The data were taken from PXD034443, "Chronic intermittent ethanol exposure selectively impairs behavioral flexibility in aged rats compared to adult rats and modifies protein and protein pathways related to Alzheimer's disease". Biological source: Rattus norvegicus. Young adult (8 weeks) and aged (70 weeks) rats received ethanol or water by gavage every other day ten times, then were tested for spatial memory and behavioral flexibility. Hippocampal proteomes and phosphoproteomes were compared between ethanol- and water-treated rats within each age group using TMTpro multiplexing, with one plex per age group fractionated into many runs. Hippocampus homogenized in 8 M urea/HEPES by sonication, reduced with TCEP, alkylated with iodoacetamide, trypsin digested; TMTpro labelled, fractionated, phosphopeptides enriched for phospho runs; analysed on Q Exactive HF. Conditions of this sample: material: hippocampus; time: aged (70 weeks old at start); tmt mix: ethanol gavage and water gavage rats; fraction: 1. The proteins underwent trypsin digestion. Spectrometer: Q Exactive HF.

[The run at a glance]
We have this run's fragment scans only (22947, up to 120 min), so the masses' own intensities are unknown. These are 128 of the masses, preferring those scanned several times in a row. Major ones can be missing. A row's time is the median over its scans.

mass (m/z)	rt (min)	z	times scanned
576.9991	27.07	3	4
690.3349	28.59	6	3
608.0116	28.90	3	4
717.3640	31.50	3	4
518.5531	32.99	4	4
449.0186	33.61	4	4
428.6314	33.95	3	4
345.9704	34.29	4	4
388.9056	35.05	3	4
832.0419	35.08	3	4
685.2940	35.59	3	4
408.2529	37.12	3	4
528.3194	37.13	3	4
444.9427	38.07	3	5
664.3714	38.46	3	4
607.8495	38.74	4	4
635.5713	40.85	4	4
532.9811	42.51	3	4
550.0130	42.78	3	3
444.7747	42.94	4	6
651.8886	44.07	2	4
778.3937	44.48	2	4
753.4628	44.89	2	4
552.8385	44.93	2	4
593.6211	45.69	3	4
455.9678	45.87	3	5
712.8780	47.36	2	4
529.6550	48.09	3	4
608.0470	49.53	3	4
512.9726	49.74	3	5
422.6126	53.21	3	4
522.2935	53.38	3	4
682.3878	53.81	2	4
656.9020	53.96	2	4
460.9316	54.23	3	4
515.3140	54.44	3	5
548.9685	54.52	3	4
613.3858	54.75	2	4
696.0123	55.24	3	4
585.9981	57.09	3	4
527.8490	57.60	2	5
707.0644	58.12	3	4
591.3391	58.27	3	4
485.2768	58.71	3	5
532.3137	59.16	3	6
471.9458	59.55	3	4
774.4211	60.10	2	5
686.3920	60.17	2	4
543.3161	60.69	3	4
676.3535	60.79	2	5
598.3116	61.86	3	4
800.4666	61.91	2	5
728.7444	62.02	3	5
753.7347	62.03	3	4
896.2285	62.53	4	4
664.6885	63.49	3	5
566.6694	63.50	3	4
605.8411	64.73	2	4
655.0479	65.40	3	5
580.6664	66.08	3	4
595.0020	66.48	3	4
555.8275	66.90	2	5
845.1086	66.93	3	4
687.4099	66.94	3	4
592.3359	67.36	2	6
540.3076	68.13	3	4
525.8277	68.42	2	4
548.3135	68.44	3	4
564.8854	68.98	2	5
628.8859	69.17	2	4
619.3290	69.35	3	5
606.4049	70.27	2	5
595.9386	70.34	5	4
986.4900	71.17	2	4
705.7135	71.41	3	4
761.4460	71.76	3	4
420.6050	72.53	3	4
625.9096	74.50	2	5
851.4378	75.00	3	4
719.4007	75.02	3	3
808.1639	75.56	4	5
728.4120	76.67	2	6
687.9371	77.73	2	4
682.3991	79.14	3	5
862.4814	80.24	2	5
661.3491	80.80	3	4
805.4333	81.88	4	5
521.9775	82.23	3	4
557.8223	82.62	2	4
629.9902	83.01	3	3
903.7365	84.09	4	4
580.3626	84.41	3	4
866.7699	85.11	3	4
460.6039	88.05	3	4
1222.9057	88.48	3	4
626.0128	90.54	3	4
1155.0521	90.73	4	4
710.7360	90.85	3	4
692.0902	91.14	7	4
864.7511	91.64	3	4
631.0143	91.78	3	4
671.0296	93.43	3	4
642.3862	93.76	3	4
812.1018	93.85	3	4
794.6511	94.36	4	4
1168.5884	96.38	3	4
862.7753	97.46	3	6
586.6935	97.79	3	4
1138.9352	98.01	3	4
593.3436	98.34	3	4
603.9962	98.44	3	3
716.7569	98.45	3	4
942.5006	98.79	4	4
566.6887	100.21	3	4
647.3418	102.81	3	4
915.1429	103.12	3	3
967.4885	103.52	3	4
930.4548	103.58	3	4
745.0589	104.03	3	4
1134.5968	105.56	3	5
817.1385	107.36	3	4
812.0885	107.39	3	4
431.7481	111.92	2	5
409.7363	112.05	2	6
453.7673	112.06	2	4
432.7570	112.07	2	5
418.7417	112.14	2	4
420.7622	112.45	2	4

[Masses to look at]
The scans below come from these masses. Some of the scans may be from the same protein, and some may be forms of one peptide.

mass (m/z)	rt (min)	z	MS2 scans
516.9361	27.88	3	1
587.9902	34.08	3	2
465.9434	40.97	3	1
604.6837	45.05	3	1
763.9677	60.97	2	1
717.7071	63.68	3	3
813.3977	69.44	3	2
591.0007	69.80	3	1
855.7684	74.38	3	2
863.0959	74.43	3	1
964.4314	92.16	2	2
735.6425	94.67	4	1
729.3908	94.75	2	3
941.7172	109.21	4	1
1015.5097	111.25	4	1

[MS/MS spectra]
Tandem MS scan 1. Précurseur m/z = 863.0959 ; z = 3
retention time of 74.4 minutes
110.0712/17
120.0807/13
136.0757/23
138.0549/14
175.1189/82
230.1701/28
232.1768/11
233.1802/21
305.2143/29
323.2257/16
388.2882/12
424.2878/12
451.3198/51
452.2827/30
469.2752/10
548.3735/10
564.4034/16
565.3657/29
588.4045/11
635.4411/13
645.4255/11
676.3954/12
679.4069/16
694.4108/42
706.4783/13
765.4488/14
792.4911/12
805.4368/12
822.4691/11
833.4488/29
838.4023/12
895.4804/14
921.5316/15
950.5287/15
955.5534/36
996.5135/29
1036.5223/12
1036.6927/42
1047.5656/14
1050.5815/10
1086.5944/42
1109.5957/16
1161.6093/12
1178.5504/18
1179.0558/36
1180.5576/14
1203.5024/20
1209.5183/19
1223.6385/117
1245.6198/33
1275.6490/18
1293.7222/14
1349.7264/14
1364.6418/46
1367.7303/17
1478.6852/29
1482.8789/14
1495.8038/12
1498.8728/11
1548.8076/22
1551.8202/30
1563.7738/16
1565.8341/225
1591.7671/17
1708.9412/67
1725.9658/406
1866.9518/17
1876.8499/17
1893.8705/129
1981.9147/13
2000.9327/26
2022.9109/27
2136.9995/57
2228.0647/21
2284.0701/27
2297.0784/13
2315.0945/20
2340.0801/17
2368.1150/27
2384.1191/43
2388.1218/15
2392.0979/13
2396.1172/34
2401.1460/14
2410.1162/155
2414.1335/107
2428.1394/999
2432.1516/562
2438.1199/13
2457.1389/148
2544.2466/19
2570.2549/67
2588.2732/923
Assignment: (tmtpro)-FIEAGQYNDNLYGTSVQSVR plus a sodium ion in place of a proton (+21.982 Da), site not determined - 40%
Ion assignments: {"imm F": 120.0807, "imm Y": 136.0757, "y1": 175.1189, "whole tag": 305.2143, "a1": 424.2878, "b1": 452.2827, "b2": 565.3657, "b3-H2O": 676.3954, "b3": 694.4108, "b4": 765.4488, "b5": 822.4691, "y8": 833.4488, "b6": 950.5287, "y9": 996.5135, "y10": 1109.5957, "y11": 1223.6385, "b9": 1364.6418, "b10": 1478.6852, "a11": 1563.7738, "b11": 1591.7671, "y17-NH3": 1876.8499, "y17": 1893.8705, "b15-H2O": 1981.9147, "y18": 2022.9109, "b18-NH3": 2297.0784, "b19-NH3": 2396.1172}

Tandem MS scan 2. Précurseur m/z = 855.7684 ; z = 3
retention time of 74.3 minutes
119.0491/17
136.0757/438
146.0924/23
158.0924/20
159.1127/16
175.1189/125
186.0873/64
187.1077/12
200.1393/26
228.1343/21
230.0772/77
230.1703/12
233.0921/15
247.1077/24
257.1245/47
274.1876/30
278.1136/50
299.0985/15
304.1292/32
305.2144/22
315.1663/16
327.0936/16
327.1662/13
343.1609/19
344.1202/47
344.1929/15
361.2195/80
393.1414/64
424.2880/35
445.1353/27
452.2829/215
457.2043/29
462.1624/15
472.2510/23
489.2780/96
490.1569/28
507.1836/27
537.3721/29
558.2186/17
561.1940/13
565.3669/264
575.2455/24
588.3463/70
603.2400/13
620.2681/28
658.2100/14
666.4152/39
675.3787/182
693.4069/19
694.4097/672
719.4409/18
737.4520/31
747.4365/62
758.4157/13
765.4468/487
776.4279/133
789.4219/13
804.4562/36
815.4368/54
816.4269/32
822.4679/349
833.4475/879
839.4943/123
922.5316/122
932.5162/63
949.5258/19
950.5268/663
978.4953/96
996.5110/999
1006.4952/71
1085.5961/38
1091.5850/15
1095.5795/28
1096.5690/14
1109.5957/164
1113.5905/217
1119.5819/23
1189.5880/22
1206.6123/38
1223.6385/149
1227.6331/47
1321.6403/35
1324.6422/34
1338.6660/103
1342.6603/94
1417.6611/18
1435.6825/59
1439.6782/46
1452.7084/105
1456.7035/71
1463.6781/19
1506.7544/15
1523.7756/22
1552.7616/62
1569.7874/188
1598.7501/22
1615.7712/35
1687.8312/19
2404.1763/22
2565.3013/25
Assignment: (tmtpro)-FIEAGQYNDNLYGTSVQSVR - 99%
Ion assignments: {"imm Y": 136.0757, "y1-NH3": 158.0924, "int SV-CO": 159.1127, "y1": 175.1189, "int GQ": 186.0873, "int SV": 187.1077, "int NL-CO": 200.1393, "int NL": 228.1343, "int ND": 230.0772, "int AGQ": 257.1245, "y2": 274.1876, "int YN": 278.1136, "whole tag": 305.2144, "int SVQ": 315.1663, "int DNL": 343.1609, "int NDN": 344.1202, "y3-NH3": 344.1929, "y3": 361.2195, "int YND": 393.1414, "a1": 424.2880, "b1": 452.2829, "int NDNL": 457.2043, "y4-NH3": 472.2510, "y4": 489.2780, "int YNDN": 507.1836, "a2": 537.3721, "b2": 565.3669, "y5": 588.3463, "a3": 666.4152, "y6": 675.3787, "b3": 694.4097, "a4": 737.4520, "b4-H2O": 747.4365, "y7-H2O": 758.4157, "b4": 765.4468, "y7": 776.4279, "b5-H2O": 804.4562, "y8-H2O": 815.4368, "y8-NH3": 816.4269, "b5": 822.4679, "y8": 833.4475, "a6": 922.5316, "b6-H2O": 932.5162, "b6": 950.5268, "y9-H2O": 978.4953, "y9": 996.5110, "a7": 1085.5961, "y10-H2O": 1091.5850, "b7-H2O": 1095.5795, "b7-NH3": 1096.5690, "y10": 1109.5957, "b7": 1113.5905, "y11-NH3": 1206.6123, "y11": 1223.6385, "b8": 1227.6331, "y12-NH3": 1321.6403, "b9-H2O": 1324.6422, "y12": 1338.6660, "b9": 1342.6603, "y13-NH3": 1435.6825, "b10-NH3": 1439.6782, "y13": 1452.7084, "b10": 1456.7035, "b11-NH3": 1552.7616, "b11": 1569.7874, "y14-NH3": 1598.7501, "y14": 1615.7712, "prec": 2565.3013}

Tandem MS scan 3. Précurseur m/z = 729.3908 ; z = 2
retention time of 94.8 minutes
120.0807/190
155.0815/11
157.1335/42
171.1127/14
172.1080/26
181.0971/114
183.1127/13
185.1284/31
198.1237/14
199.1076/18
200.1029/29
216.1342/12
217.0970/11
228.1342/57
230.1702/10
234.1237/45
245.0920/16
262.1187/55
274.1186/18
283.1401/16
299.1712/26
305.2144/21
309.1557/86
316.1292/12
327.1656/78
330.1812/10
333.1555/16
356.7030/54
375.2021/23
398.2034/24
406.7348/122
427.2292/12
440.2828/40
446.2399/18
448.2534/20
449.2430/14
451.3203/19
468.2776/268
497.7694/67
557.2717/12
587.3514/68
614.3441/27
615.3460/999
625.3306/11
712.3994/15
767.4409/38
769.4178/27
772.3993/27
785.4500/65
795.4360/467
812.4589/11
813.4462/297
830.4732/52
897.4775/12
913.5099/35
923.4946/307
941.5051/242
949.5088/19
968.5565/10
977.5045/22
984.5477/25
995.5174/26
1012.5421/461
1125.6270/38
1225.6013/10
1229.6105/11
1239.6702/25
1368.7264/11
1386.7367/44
Assignment: unidentified

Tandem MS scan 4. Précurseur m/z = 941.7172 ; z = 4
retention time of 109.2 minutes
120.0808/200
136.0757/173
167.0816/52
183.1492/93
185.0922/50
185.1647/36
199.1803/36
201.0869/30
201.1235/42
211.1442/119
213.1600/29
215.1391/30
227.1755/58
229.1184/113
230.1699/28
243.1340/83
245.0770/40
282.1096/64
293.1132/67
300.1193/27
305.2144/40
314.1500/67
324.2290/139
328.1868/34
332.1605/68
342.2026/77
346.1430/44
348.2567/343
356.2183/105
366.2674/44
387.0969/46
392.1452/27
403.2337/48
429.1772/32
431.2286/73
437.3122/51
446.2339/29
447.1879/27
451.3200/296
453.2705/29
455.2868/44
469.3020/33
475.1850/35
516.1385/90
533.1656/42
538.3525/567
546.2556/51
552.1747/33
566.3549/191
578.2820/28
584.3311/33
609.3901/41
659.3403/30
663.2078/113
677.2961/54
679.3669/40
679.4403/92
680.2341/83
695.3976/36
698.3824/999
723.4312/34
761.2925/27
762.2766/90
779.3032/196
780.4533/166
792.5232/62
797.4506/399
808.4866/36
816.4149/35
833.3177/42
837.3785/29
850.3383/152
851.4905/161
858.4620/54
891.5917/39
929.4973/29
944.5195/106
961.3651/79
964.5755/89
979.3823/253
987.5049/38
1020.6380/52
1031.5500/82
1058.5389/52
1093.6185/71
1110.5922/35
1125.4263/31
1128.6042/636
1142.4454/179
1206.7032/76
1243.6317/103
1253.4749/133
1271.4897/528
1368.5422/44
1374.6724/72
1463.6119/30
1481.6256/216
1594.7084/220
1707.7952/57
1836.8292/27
Assignment: QC(cam)DEFVAEYEPLLLEILVEVMDPSFVC(cam)SK(tmtpro) - 99%
Ion assignments: {"imm F": 120.0808, "imm Y": 136.0757, "int PS-H2O": 167.0816, "int PL-CO": 183.1492, "int PS": 185.0922, "int LV-CO": 185.1647, "int LL-CO": 199.1803, "int AE": 201.0869, "int VE-CO": 201.1235, "int PL": 211.1442, "int LV": 213.1600, "int LE-CO": 215.1391, "int LL": 227.1755, "int VE": 229.1184, "int LE": 243.1340, "int DE": 245.0770, "int DPS-H2O": 282.1096, "int EY": 293.1132, "int DPS": 300.1193, "whole tag": 305.2144, "int PSF-H2O": 314.1500, "int PLL": 324.2290, "int VEV": 328.1868, "int PSF": 332.1605, "int LVE": 342.2026, "int VMD": 346.1430, "int LLE": 356.2183, "b3-NH3": 387.0969, "int DEF": 392.1452, "int PSFV": 431.2286, "int PLLL": 437.3122, "int DPSF": 447.1879, "y1": 451.3200, "int EPLL": 453.2705, "int EILV": 455.2868, "int LLLE": 469.3020, "int EVMD": 475.1850, "b4-NH3": 516.1385, "b4": 533.1656, "y2": 538.3525, "int C(cam)DEF": 552.1747, "int PLLLE": 566.3549, "b5-NH3": 663.2078, "int PLLLEI": 679.4403, "b5": 680.2341, "y3": 698.3824, "b6-H2O": 761.2925, "b6-NH3": 762.2766, "b6": 779.3032, "y4": 797.4506, "b7-NH3": 833.3177, "b7": 850.3383, "y5": 944.5195, "b8-H2O": 961.3651, "b8": 979.3823, "y6": 1031.5500, "y7-H2O": 1110.5922, "b9-NH3": 1125.4263, "y7": 1128.6042, "b9": 1142.4454, "y8": 1243.6317, "b10-H2O": 1253.4749, "b10": 1271.4897, "b11": 1368.5422, "y9": 1374.6724, "b12-H2O": 1463.6119, "b12": 1481.6256, "b13": 1594.7084, "b14": 1707.7952, "b15": 1836.8292}

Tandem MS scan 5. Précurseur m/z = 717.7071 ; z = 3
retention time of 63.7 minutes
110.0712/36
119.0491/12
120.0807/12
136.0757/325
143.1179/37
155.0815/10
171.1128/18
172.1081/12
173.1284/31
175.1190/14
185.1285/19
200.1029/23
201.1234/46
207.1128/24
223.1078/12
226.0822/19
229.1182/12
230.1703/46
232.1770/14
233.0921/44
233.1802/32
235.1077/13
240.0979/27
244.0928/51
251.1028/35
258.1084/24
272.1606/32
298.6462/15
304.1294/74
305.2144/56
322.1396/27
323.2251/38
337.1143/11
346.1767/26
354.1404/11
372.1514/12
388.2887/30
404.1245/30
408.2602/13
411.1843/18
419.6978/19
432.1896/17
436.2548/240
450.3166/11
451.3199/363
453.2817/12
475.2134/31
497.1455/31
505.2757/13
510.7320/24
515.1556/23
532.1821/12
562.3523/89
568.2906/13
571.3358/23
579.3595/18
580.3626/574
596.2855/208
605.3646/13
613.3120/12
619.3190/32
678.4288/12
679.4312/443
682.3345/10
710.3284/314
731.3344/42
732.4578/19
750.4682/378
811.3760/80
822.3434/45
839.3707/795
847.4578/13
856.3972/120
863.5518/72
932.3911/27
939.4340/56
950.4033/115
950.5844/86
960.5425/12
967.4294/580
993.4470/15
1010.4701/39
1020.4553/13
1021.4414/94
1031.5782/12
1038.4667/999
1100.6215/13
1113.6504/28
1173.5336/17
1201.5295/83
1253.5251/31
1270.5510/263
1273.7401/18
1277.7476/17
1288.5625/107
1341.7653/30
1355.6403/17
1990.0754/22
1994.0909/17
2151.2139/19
Assignment: (tmtpro)-MC(cam)NEQAYSLAVEK(tmtpro) - 99%
Ion assignments: {"imm Y": 136.0757, "int AV-CO": 143.1179, "int AV": 171.1128, "int QA-CO": 172.1081, "int SL-CO": 173.1284, "int LA": 185.1285, "int QA": 200.1029, "int SL": 201.1234, "int AY-CO": 207.1128, "int YS-CO": 223.1078, "int NE-H2O": 226.0822, "int VE": 229.1182, "int YS-H2O": 233.0921, "int AY": 235.1077, "int EQ-H2O": 240.0979, "int NE": 244.0928, "int YS": 251.1028, "int EQ": 258.1084, "int SLA": 272.1606, "int AYS-H2O": 304.1294, "whole tag": 305.2144, "int AYS": 322.1396, "int NEQ-H2O": 354.1404, "int NEQ": 372.1514, "int C(cam)NE": 404.1245, "a1": 408.2602, "b1": 436.2548, "y1": 451.3199, "int C(cam)NEQ": 532.1821, "y2-H2O": 562.3523, "a2": 568.2906, "y2": 580.3626, "b2": 596.2855, "y3": 679.4312, "a3": 682.3345, "b3": 710.3284, "y4-H2O": 732.4578, "y4": 750.4682, "a4": 811.3760, "b4-NH3": 822.3434, "b4": 839.3707, "y5": 863.5518, "a5": 939.4340, "b5-NH3": 950.4033, "y6": 950.5844, "b5": 967.4294, "a6": 1010.4701, "b6-H2O": 1020.4553, "b6-NH3": 1021.4414, "b6": 1038.4667, "y7": 1113.6504, "a7": 1173.5336, "b7": 1201.5295, "b8-H2O": 1270.5510, "b8": 1288.5625}

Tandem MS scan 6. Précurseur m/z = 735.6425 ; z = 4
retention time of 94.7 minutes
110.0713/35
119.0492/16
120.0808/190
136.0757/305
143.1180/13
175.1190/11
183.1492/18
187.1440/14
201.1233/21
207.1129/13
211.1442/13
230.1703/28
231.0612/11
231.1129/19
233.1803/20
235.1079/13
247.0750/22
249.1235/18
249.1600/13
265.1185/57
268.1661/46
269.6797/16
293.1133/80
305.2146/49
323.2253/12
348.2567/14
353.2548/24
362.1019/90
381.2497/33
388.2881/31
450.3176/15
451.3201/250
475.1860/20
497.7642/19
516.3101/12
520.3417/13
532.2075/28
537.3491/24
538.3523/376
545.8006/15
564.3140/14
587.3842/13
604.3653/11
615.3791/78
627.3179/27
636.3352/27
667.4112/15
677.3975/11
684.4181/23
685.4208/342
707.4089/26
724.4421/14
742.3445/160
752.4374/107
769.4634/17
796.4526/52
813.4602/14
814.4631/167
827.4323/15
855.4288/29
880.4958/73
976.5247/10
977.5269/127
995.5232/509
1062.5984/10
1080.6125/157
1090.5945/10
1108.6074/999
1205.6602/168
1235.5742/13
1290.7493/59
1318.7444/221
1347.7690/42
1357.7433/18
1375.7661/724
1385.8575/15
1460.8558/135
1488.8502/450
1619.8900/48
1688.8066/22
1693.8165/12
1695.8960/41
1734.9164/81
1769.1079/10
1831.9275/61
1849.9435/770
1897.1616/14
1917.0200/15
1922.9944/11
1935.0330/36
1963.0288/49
Assignment: (tmtpro)-PGGVHQDLPLGLMDDIYEFSK(tmtpro) - 99%
Ion assignments: {"imm H": 110.0713, "imm F": 120.0808, "imm Y": 136.0757, "int LP-CO": 183.1492, "int FS-CO": 207.1129, "int LP": 211.1442, "int DD": 231.0612, "int FS": 235.1079, "int MD": 247.0750, "int YE-CO": 265.1185, "int PLG": 268.1661, "y2^2": 269.6797, "int YE": 293.1133, "whole tag": 305.2146, "int MDD": 362.1019, "int LPLG": 381.2497, "y1": 451.3201, "int LMDD": 475.1860, "b3": 516.3101, "y2-H2O": 520.3417, "y2": 538.3523, "a4": 587.3842, "b4": 615.3791, "int PLGLMD": 627.3179, "y3-H2O": 667.4112, "y3": 685.4208, "a5": 724.4421, "b5": 752.4374, "y4-H2O": 796.4526, "y4": 814.4631, "b6": 880.4958, "y5": 977.5269, "b7": 995.5232, "a8": 1080.6125, "b8": 1108.6074, "b9": 1205.6602, "a10": 1290.7493, "b10": 1318.7444, "a11": 1347.7690, "b11-H2O": 1357.7433, "b11": 1375.7661, "a12": 1460.8558, "b12": 1488.8502, "b13": 1619.8900, "b14": 1734.9164, "b15": 1849.9435, "a16": 1935.0330, "b16": 1963.0288}

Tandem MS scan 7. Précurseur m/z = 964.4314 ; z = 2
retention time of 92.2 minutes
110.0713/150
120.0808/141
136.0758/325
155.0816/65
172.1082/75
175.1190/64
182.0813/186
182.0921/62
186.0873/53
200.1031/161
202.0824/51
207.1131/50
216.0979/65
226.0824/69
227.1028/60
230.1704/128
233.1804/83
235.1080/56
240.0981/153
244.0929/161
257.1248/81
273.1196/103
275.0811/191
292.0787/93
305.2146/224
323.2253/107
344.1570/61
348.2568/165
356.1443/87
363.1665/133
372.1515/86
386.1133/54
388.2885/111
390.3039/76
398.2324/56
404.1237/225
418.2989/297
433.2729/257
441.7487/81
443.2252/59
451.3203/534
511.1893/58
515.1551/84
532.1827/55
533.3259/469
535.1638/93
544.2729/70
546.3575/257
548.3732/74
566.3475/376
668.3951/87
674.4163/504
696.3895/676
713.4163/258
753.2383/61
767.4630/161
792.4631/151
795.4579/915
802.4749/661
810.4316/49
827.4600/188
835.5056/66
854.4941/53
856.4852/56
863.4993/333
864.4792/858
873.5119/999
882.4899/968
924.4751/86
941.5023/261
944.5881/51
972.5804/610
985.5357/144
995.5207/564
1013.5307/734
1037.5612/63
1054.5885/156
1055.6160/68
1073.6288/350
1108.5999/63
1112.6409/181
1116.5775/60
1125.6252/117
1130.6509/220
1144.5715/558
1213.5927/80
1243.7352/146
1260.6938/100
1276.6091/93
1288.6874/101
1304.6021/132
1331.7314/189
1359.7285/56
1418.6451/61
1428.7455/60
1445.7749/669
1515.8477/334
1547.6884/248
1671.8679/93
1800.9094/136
Assignment: (tmtpro)-LDYVSMMC(cam)NEQAY - 99%
Ion assignments: {"imm Y": 136.0758, "y1": 182.0813, "y2-H2O": 235.1080, "whole tag": 305.2146, "y3-H2O": 363.1665, "int NEQ": 372.1515, "int C(cam)NE-H2O": 386.1133, "a1": 390.3039, "int C(cam)NE": 404.1237, "b1": 418.2989, "int C(cam)NEQ": 532.1827, "b2": 533.3259, "int MC(cam)NE": 535.1638, "a3": 668.3951, "b3": 696.3895, "a4": 767.4630, "b4": 795.4579, "a5": 854.4941, "b5-H2O": 864.4792, "b5": 882.4899, "a6": 985.5357, "b6-H2O": 995.5207, "b6": 1013.5307, "a7": 1116.5775, "b7": 1144.5715, "a8": 1276.6091, "b8": 1304.6021, "b9": 1418.6451, "b10": 1547.6884}

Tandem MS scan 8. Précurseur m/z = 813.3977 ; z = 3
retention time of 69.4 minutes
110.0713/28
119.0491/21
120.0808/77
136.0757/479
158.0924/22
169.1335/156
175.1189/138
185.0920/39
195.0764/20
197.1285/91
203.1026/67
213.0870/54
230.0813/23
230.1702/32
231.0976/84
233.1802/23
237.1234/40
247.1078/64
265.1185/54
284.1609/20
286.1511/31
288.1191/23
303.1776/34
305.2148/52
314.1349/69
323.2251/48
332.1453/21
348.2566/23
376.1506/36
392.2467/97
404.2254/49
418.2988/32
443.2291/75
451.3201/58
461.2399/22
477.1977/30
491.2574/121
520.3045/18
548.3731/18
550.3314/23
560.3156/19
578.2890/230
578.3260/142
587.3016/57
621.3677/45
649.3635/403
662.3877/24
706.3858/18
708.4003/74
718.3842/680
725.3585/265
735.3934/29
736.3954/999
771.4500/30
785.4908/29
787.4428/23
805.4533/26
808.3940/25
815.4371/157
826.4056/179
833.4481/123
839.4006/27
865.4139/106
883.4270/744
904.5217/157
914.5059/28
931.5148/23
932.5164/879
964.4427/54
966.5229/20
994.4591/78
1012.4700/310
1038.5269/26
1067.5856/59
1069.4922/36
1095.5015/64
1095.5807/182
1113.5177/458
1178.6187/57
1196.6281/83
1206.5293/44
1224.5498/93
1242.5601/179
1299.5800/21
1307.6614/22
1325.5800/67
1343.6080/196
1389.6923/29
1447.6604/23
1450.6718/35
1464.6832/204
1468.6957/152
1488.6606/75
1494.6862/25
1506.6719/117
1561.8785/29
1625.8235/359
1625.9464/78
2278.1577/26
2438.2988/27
Assignment: (tmtpro)-SWASPVYTETEGTFSSTQR - 99%
Ion assignments: {"imm F": 120.0808, "imm Y": 136.0757, "y1-NH3": 158.0924, "int PV-CO": 169.1335, "y1": 175.1189, "int SP": 185.0920, "int PV": 197.1285, "int TE-CO": 203.1026, "int TE-H2O": 213.0870, "int TE": 231.0976, "int YT-CO": 237.1234, "int YT-H2O": 247.1078, "int YT": 265.1185, "int SPV": 284.1609, "y2-NH3": 286.1511, "int TEG": 288.1191, "y2": 303.1776, "whole tag": 305.2148, "int TET-H2O": 314.1349, "int TET": 332.1453, "b1": 392.2467, "y3": 404.2254, "int PVYT": 461.2399, "y4": 491.2574, "a2": 550.3314, "b2-H2O": 560.3156, "y5": 578.2890, "b2": 578.3260, "a3": 621.3677, "b3": 649.3635, "a4": 708.4003, "b4-H2O": 718.3842, "y6": 725.3585, "b4": 736.3954, "a5": 805.4533, "y7-H2O": 808.3940, "b5-H2O": 815.4371, "y7": 826.4056, "b5": 833.4481, "y8-H2O": 865.4139, "y8": 883.4270, "a6": 904.5217, "b6-H2O": 914.5059, "b6": 932.5164, "y9-H2O": 994.4591, "y9": 1012.4700, "a7": 1067.5856, "y10-H2O": 1095.5015, "b7": 1095.5807, "y10": 1113.5177, "b8-H2O": 1178.6187, "b8": 1196.6281, "y11-H2O": 1224.5498, "y11": 1242.5601, "b9-H2O": 1307.6614, "y12": 1343.6080, "y13-H2O": 1488.6606, "y13": 1506.6719}

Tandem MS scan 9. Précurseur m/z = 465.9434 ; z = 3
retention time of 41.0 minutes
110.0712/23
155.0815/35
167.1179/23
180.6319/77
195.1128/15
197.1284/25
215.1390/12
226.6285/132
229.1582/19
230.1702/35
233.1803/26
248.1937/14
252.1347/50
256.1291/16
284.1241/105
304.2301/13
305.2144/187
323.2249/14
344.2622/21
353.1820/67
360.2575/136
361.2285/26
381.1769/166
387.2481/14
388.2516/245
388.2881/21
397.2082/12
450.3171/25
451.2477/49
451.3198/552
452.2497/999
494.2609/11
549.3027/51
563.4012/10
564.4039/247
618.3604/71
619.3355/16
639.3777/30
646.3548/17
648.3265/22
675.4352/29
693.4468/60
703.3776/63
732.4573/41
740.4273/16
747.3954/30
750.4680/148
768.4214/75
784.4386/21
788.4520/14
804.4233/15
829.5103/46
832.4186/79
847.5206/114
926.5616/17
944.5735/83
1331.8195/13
Assignment: (tmtpro)-M(ox)PPGEIK(tmtpro) - 99%
Ion assignments: {"int PG": 155.0815, "int PP-CO": 167.1179, "int PP": 195.1128, "int PPG": 252.1347, "int PGE": 284.1241, "whole tag": 305.2144, "int PPGE": 381.1769, "int PGEI": 397.2082, "y1": 451.3198, "b1": 452.2497, "int PPGEI": 494.2609, "b2": 549.3027, "y2": 564.4039, "a3": 618.3604, "b4-CH4SO": 639.3777, "b3": 646.3548, "y3-H2O": 675.4352, "y3": 693.4468, "b4": 703.3776, "y4-H2O": 732.4573, "y4": 750.4680, "b5-CH4SO": 768.4214, "a5": 804.4233, "y5-H2O": 829.5103, "b5": 832.4186, "y5": 847.5206, "y6-H2O": 926.5616, "y6": 944.5735}

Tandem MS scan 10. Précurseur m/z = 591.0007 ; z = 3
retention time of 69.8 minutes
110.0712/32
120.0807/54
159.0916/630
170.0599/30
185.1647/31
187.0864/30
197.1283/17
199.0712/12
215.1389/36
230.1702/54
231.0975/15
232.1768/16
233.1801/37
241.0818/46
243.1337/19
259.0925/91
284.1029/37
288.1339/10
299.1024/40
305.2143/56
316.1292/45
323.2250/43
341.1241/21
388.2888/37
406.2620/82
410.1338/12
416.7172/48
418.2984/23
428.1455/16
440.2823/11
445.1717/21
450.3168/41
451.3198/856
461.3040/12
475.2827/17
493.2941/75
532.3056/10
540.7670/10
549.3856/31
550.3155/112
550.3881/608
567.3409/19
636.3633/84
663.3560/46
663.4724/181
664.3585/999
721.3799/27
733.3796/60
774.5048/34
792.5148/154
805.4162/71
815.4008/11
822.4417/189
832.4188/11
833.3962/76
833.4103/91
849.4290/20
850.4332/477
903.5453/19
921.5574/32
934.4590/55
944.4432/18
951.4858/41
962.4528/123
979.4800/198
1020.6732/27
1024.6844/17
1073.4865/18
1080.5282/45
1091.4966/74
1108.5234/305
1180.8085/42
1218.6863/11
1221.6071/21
Assignment: not identified

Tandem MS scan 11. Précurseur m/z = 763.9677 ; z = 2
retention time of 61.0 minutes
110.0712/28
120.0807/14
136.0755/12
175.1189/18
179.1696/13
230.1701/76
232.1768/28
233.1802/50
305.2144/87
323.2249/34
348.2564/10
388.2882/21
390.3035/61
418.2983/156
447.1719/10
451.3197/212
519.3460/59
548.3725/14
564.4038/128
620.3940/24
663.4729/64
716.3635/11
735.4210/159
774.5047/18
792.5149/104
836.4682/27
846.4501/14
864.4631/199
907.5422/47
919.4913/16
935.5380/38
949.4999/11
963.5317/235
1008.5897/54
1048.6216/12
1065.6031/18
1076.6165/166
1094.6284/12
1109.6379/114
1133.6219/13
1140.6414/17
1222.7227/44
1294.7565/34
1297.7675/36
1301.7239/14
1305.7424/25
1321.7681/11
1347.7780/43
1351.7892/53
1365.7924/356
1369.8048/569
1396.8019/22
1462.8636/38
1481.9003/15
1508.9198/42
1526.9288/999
Assignment: (tmtpro)-LTTDEVIK(tmtpro) - 99%
Ion assignments: {"whole tag": 305.2144, "a1": 390.3035, "b1": 418.2983, "int TTDE": 447.1719, "y1": 451.3197, "b2": 519.3460, "y2": 564.4038, "b3": 620.3940, "y3": 663.4729, "b4": 735.4210, "y4-H2O": 774.5047, "y4": 792.5149, "a5": 836.4682, "b5-H2O": 846.4501, "b5": 864.4631, "y5": 907.5422, "a6": 935.5380, "b6": 963.5317, "y6": 1008.5897, "a7": 1048.6216, "b7": 1076.6165, "y7": 1109.6379, "prec": 1526.9288}

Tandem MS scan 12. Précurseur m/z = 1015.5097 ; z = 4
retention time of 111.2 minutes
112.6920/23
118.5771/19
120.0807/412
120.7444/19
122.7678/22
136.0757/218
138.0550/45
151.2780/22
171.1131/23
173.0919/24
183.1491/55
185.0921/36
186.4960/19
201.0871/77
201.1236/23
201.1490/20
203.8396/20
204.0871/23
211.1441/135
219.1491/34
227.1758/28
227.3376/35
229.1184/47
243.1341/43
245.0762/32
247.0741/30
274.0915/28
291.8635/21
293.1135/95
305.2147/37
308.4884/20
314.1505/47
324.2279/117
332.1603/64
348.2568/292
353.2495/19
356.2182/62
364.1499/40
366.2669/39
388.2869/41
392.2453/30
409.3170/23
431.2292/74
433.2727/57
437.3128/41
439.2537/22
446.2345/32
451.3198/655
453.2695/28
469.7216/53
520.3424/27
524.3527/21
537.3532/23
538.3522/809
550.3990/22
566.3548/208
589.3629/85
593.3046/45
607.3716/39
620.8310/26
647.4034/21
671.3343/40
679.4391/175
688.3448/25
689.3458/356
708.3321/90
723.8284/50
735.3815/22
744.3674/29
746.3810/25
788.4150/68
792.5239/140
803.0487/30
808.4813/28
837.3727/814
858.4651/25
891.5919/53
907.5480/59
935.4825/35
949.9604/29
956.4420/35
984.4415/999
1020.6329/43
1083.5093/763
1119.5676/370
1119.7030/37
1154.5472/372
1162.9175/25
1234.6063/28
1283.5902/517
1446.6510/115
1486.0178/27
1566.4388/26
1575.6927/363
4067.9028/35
Assignment: (tmtpro)-QC(cam)DEFVAEYEPLLLEILVEVMDPSFVC(triox)SK(tmtpro) - 90%
Ion assignments: {"imm F": 120.0807, "imm Y": 136.0757, "int VA": 171.1131, "int AE-CO": 173.0919, "int PL-CO": 183.1491, "int PS": 185.0921, "int AE": 201.0871, "int VE-CO": 201.1236, "int PL": 211.1441, "int LL": 227.1758, "int VE": 229.1184, "int LE": 243.1341, "int DE": 245.0762, "int MD": 247.0741, "int EY": 293.1135, "whole tag": 305.2147, "int PSF-H2O": 314.1505, "int PLL": 324.2279, "int PSF": 332.1603, "int LLE": 356.2182, "int AEY": 364.1499, "int PSFV": 431.2292, "b1": 433.2727, "int PLLL": 437.3128, "y1": 451.3198, "int EPLL": 453.2695, "y2-H2O": 520.3424, "y2": 538.3522, "int PLLLE": 566.3548, "b2": 593.3046, "y3-H2O": 671.3343, "int PLLLEI": 679.4391, "y3": 689.3458, "b3": 708.3321, "y4": 788.4150, "b4": 837.3727, "y5": 935.4825, "a5": 956.4420, "b5": 984.4415, "b6": 1083.5093, "y7": 1119.5676, "b7": 1154.5472, "b8": 1283.5902, "b9": 1446.6510, "b10": 1575.6927}

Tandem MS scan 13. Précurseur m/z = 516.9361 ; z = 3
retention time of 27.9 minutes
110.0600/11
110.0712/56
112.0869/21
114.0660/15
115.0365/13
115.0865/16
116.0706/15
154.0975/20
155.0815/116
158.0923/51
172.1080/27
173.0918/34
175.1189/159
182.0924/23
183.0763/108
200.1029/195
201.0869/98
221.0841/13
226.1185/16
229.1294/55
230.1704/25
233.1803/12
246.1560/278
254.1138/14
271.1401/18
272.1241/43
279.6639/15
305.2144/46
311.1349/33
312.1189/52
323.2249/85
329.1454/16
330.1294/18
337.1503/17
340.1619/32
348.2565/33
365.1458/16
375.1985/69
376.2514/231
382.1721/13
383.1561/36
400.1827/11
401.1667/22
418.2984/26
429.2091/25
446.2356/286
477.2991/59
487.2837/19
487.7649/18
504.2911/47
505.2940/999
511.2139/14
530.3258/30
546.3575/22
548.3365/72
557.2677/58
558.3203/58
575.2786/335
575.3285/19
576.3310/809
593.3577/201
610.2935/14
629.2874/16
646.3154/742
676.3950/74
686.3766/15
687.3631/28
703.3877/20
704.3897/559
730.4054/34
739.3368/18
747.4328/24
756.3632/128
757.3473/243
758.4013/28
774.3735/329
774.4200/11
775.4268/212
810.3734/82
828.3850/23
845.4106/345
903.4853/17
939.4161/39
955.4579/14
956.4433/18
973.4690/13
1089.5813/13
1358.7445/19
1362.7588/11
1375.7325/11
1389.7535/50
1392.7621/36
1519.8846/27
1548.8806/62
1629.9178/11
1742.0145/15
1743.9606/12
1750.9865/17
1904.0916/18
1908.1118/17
Assignment: (tmtpro)-AEAQAQAEAEAR - 99%
Ion assignments: {"imm R-NH3": 112.0869, "y1-NH3": 158.0923, "int AQ-CO": 172.1080, "int EA-CO": 173.0918, "y1": 175.1189, "int EA-H2O": 183.0763, "int AQ": 200.1029, "int EA": 201.0869, "y2-NH3": 229.1294, "y2": 246.1560, "int AEA-H2O": 254.1138, "int AQA": 271.1401, "int AEA": 272.1241, "whole tag": 305.2144, "int EAQ-H2O": 311.1349, "int EAE-H2O": 312.1189, "int EAQ": 329.1454, "int EAE": 330.1294, "a1": 348.2565, "y3": 375.1985, "b1": 376.2514, "int EAQA": 400.1827, "int AEAE": 401.1667, "y4-NH3": 429.2091, "y4": 446.2356, "a2": 477.2991, "b2-H2O": 487.2837, "b2": 505.2940, "a3": 548.3365, "y5-H2O": 557.2677, "b3-H2O": 558.3203, "y5": 575.2786, "b3": 576.3310, "y6-NH3": 629.2874, "y6": 646.3154, "a4": 676.3950, "b4-H2O": 686.3766, "b4-NH3": 687.3631, "b4": 704.3897, "a5": 747.4328, "y7-H2O": 756.3632, "y7-NH3": 757.3473, "b5-NH3": 758.4013, "y7": 774.3735, "b5": 775.4268, "y8-NH3": 828.3850, "y8": 845.4106, "b6": 903.4853, "y9-H2O": 955.4579, "y9-NH3": 956.4433, "y9": 973.4690}

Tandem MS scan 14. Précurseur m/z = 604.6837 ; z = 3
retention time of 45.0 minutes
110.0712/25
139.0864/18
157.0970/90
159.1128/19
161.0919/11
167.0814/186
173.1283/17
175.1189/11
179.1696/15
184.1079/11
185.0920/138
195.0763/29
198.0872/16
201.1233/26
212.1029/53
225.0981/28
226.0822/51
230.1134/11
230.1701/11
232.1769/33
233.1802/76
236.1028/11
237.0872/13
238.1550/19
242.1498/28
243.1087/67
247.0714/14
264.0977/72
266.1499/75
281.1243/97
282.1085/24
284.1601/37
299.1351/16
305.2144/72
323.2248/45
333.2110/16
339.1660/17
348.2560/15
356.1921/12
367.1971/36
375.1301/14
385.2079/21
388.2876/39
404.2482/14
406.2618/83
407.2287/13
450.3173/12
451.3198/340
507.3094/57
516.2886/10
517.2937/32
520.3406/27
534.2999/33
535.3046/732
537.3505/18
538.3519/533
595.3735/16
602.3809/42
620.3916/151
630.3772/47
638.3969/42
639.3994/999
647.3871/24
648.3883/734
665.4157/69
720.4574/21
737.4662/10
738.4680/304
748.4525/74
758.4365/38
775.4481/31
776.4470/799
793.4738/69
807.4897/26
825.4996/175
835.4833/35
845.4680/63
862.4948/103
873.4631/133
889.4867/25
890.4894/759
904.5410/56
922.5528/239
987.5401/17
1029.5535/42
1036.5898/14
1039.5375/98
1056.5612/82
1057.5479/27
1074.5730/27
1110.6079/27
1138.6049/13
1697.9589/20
Assignment: (tmtpro)-TEIQNPSVTSK(tmtpro) - 99%
Ion assignments: {"int PS-CO": 157.0970, "int PS-H2O": 167.0814, "int VT-CO": 173.1283, "int NP-CO": 184.1079, "int PS": 185.0920, "int VT": 201.1233, "int NP": 212.1029, "int IQ": 242.1498, "int QN": 243.1087, "int PSV-H2O": 266.1499, "int NPS-H2O": 281.1243, "int PSV": 284.1601, "int NPS": 299.1351, "whole tag": 305.2144, "int IQN": 356.1921, "int PSVT": 385.2079, "y5-H2O^2": 404.2482, "b1": 406.2618, "y1": 451.3198, "a2": 507.3094, "b2-H2O": 517.2937, "y2-H2O": 520.3406, "b2": 535.3046, "y2": 538.3519, "a3": 620.3916, "b3-H2O": 630.3772, "y3": 639.3994, "b3": 648.3883, "y4-H2O": 720.4574, "y4": 738.4680, "a4": 748.4525, "b4-H2O": 758.4365, "b4": 776.4470, "y5-H2O": 807.4897, "y5": 825.4996, "a5": 862.4948, "b5-NH3": 873.4631, "b5": 890.4894, "y6-H2O": 904.5410, "y6": 922.5528, "b6": 987.5401, "y7": 1036.5898, "b7-H2O": 1056.5612, "b7-NH3": 1057.5479, "b7": 1074.5730}

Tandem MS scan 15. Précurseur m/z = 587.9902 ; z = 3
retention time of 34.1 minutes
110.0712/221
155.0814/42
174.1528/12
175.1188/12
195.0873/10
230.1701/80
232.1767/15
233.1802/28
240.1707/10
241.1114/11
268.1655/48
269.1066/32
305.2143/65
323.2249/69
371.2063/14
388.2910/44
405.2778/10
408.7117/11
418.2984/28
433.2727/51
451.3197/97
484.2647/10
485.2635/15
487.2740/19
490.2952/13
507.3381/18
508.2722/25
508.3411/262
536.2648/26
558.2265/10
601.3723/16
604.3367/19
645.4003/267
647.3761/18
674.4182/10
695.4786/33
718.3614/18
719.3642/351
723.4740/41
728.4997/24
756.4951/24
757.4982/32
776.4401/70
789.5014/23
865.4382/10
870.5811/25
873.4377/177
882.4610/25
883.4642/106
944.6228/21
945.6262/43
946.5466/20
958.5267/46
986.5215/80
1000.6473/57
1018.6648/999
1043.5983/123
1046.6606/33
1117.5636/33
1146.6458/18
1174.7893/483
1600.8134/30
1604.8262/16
Assignment: (tmtpro)-QGGGDPGLMHGK(tmtpro) - 99%
Ion assignments: {"imm H": 110.0712, "int PGL": 268.1655, "whole tag": 305.2143, "a1": 405.2778, "b1": 433.2727, "y1": 451.3197, "b2": 490.2952, "y2": 508.3411, "int PGLMH": 536.2648, "b4": 604.3367, "y3": 645.4003, "b5": 719.3642, "y4": 776.4401, "b7": 873.4377, "y6": 946.5466, "a8": 958.5267, "b8": 986.5215, "y7": 1043.5983, "b9": 1117.5636}

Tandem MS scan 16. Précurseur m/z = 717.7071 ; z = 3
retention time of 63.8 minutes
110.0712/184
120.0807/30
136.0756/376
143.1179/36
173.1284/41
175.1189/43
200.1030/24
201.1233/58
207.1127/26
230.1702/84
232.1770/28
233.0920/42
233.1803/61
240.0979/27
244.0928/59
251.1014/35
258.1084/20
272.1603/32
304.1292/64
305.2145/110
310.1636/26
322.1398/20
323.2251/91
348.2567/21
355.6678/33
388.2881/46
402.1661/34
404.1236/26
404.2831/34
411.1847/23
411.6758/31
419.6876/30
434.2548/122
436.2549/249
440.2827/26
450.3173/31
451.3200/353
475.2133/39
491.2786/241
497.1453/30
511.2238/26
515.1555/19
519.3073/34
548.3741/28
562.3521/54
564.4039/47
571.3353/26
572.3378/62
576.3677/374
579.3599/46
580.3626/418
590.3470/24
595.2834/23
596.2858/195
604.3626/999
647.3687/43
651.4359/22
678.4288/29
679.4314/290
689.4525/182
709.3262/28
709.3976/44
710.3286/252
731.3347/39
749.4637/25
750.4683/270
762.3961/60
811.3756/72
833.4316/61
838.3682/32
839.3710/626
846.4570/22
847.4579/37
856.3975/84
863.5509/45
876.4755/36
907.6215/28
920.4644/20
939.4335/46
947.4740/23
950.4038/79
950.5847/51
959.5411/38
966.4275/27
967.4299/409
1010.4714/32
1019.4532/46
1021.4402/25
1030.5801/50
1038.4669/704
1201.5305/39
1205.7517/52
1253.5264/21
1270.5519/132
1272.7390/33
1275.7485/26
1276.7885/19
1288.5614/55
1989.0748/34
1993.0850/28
The same precursor as scan 5 and at about the same time. The peaks in common include that scan's b7, b8, y1, y2, y3, y4, y5 and y6.
Assignment: (tmtpro)-MC(cam)NEQAYSLAVEK(tmtpro) - 99%
Ion assignments: {"imm Y": 136.0756, "int SL-CO": 173.1284, "int QA": 200.1030, "int SL": 201.1233, "int YS-H2O": 233.0920, "int EQ-H2O": 240.0979, "int NE": 244.0928, "int YS": 251.1014, "int EQ": 258.1084, "int SLA": 272.1603, "int AYS-H2O": 304.1292, "whole tag": 305.2145, "int AYS": 322.1398, "int C(cam)NE": 404.1236, "b1": 436.2549, "y1": 451.3200, "y2-H2O": 562.3521, "y2": 580.3626, "b2": 596.2858, "y3": 679.4314, "b3": 710.3286, "y4": 750.4683, "a4": 811.3756, "b4": 839.3710, "y5": 863.5509, "a5": 939.4335, "b5-NH3": 950.4038, "y6": 950.5847, "b5": 967.4299, "a6": 1010.4714, "b6-NH3": 1021.4402, "b6": 1038.4669, "b7": 1201.5305, "b8-H2O": 1270.5519, "b8": 1288.5614}

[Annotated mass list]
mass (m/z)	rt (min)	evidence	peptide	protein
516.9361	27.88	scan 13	(tmtpro)-AEAQAQAEAEAR	Lmo7
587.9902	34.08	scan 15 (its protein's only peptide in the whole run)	(tmtpro)-QGGGDPGLMHGK(tmtpro)	Rdh14 (rests on one peptide)
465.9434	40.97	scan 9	(tmtpro)-M(ox)PPGEIK(tmtpro)	Ndufs2
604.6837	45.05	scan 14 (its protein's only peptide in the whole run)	(tmtpro)-TEIQNPSVTSK(tmtpro)	Ephx2 (rests on one peptide)
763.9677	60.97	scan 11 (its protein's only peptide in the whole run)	(tmtpro)-LTTDEVIK(tmtpro)	Ppm1g (rests on one peptide)
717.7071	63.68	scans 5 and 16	(tmtpro)-MC(cam)NEQAYSLAVEK(tmtpro)	Ndufs2
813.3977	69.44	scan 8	(tmtpro)-SWASPVYTETEGTFSSTQR	Lmo7
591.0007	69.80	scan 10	no label	-
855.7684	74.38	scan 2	(tmtpro)-FIEAGQYNDNLYGTSVQSVR	Dlg2
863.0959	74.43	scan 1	(tmtpro)-FIEAGQYNDNLYGTSVQSVR plus a sodium ion in place of a proton (+21.982 Da), site not determined (only a guess)	Dlg2, if the peptide is right
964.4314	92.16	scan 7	(tmtpro)-LDYVSMMC(cam)NEQAY	Ndufs2
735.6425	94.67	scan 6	(tmtpro)-PGGVHQDLPLGLMDDIYEFSK(tmtpro)	Ndufs2
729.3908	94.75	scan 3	no label	-
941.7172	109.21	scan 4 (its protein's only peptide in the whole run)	QC(cam)DEFVAEYEPLLLEILVEVMDPSFVC(cam)SK(tmtpro)	Psap (rests on one peptide)
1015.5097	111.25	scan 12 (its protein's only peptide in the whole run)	(tmtpro)-QC(cam)DEFVAEYEPLLLEILVEVMDPSFVC(triox)SK(tmtpro)	Psap (rests on one peptide)

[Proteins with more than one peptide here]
- Scans 5, 6, 7, 9 and 16: 4 peptides of NADH dehydrogenase [ubiquinone] iron-sulfur protein 2, mitochondrial (Ndufs2, Q641Y2). These scans cover residues 139-157, 229-249 and 351-357 of its 463 residues.
- Scans 8 and 13: 2 peptides of LIM domain 7 (Lmo7, A0ABK0LP56). These scans cover residues 290-308 and 1413-1424 of its 1729 residues.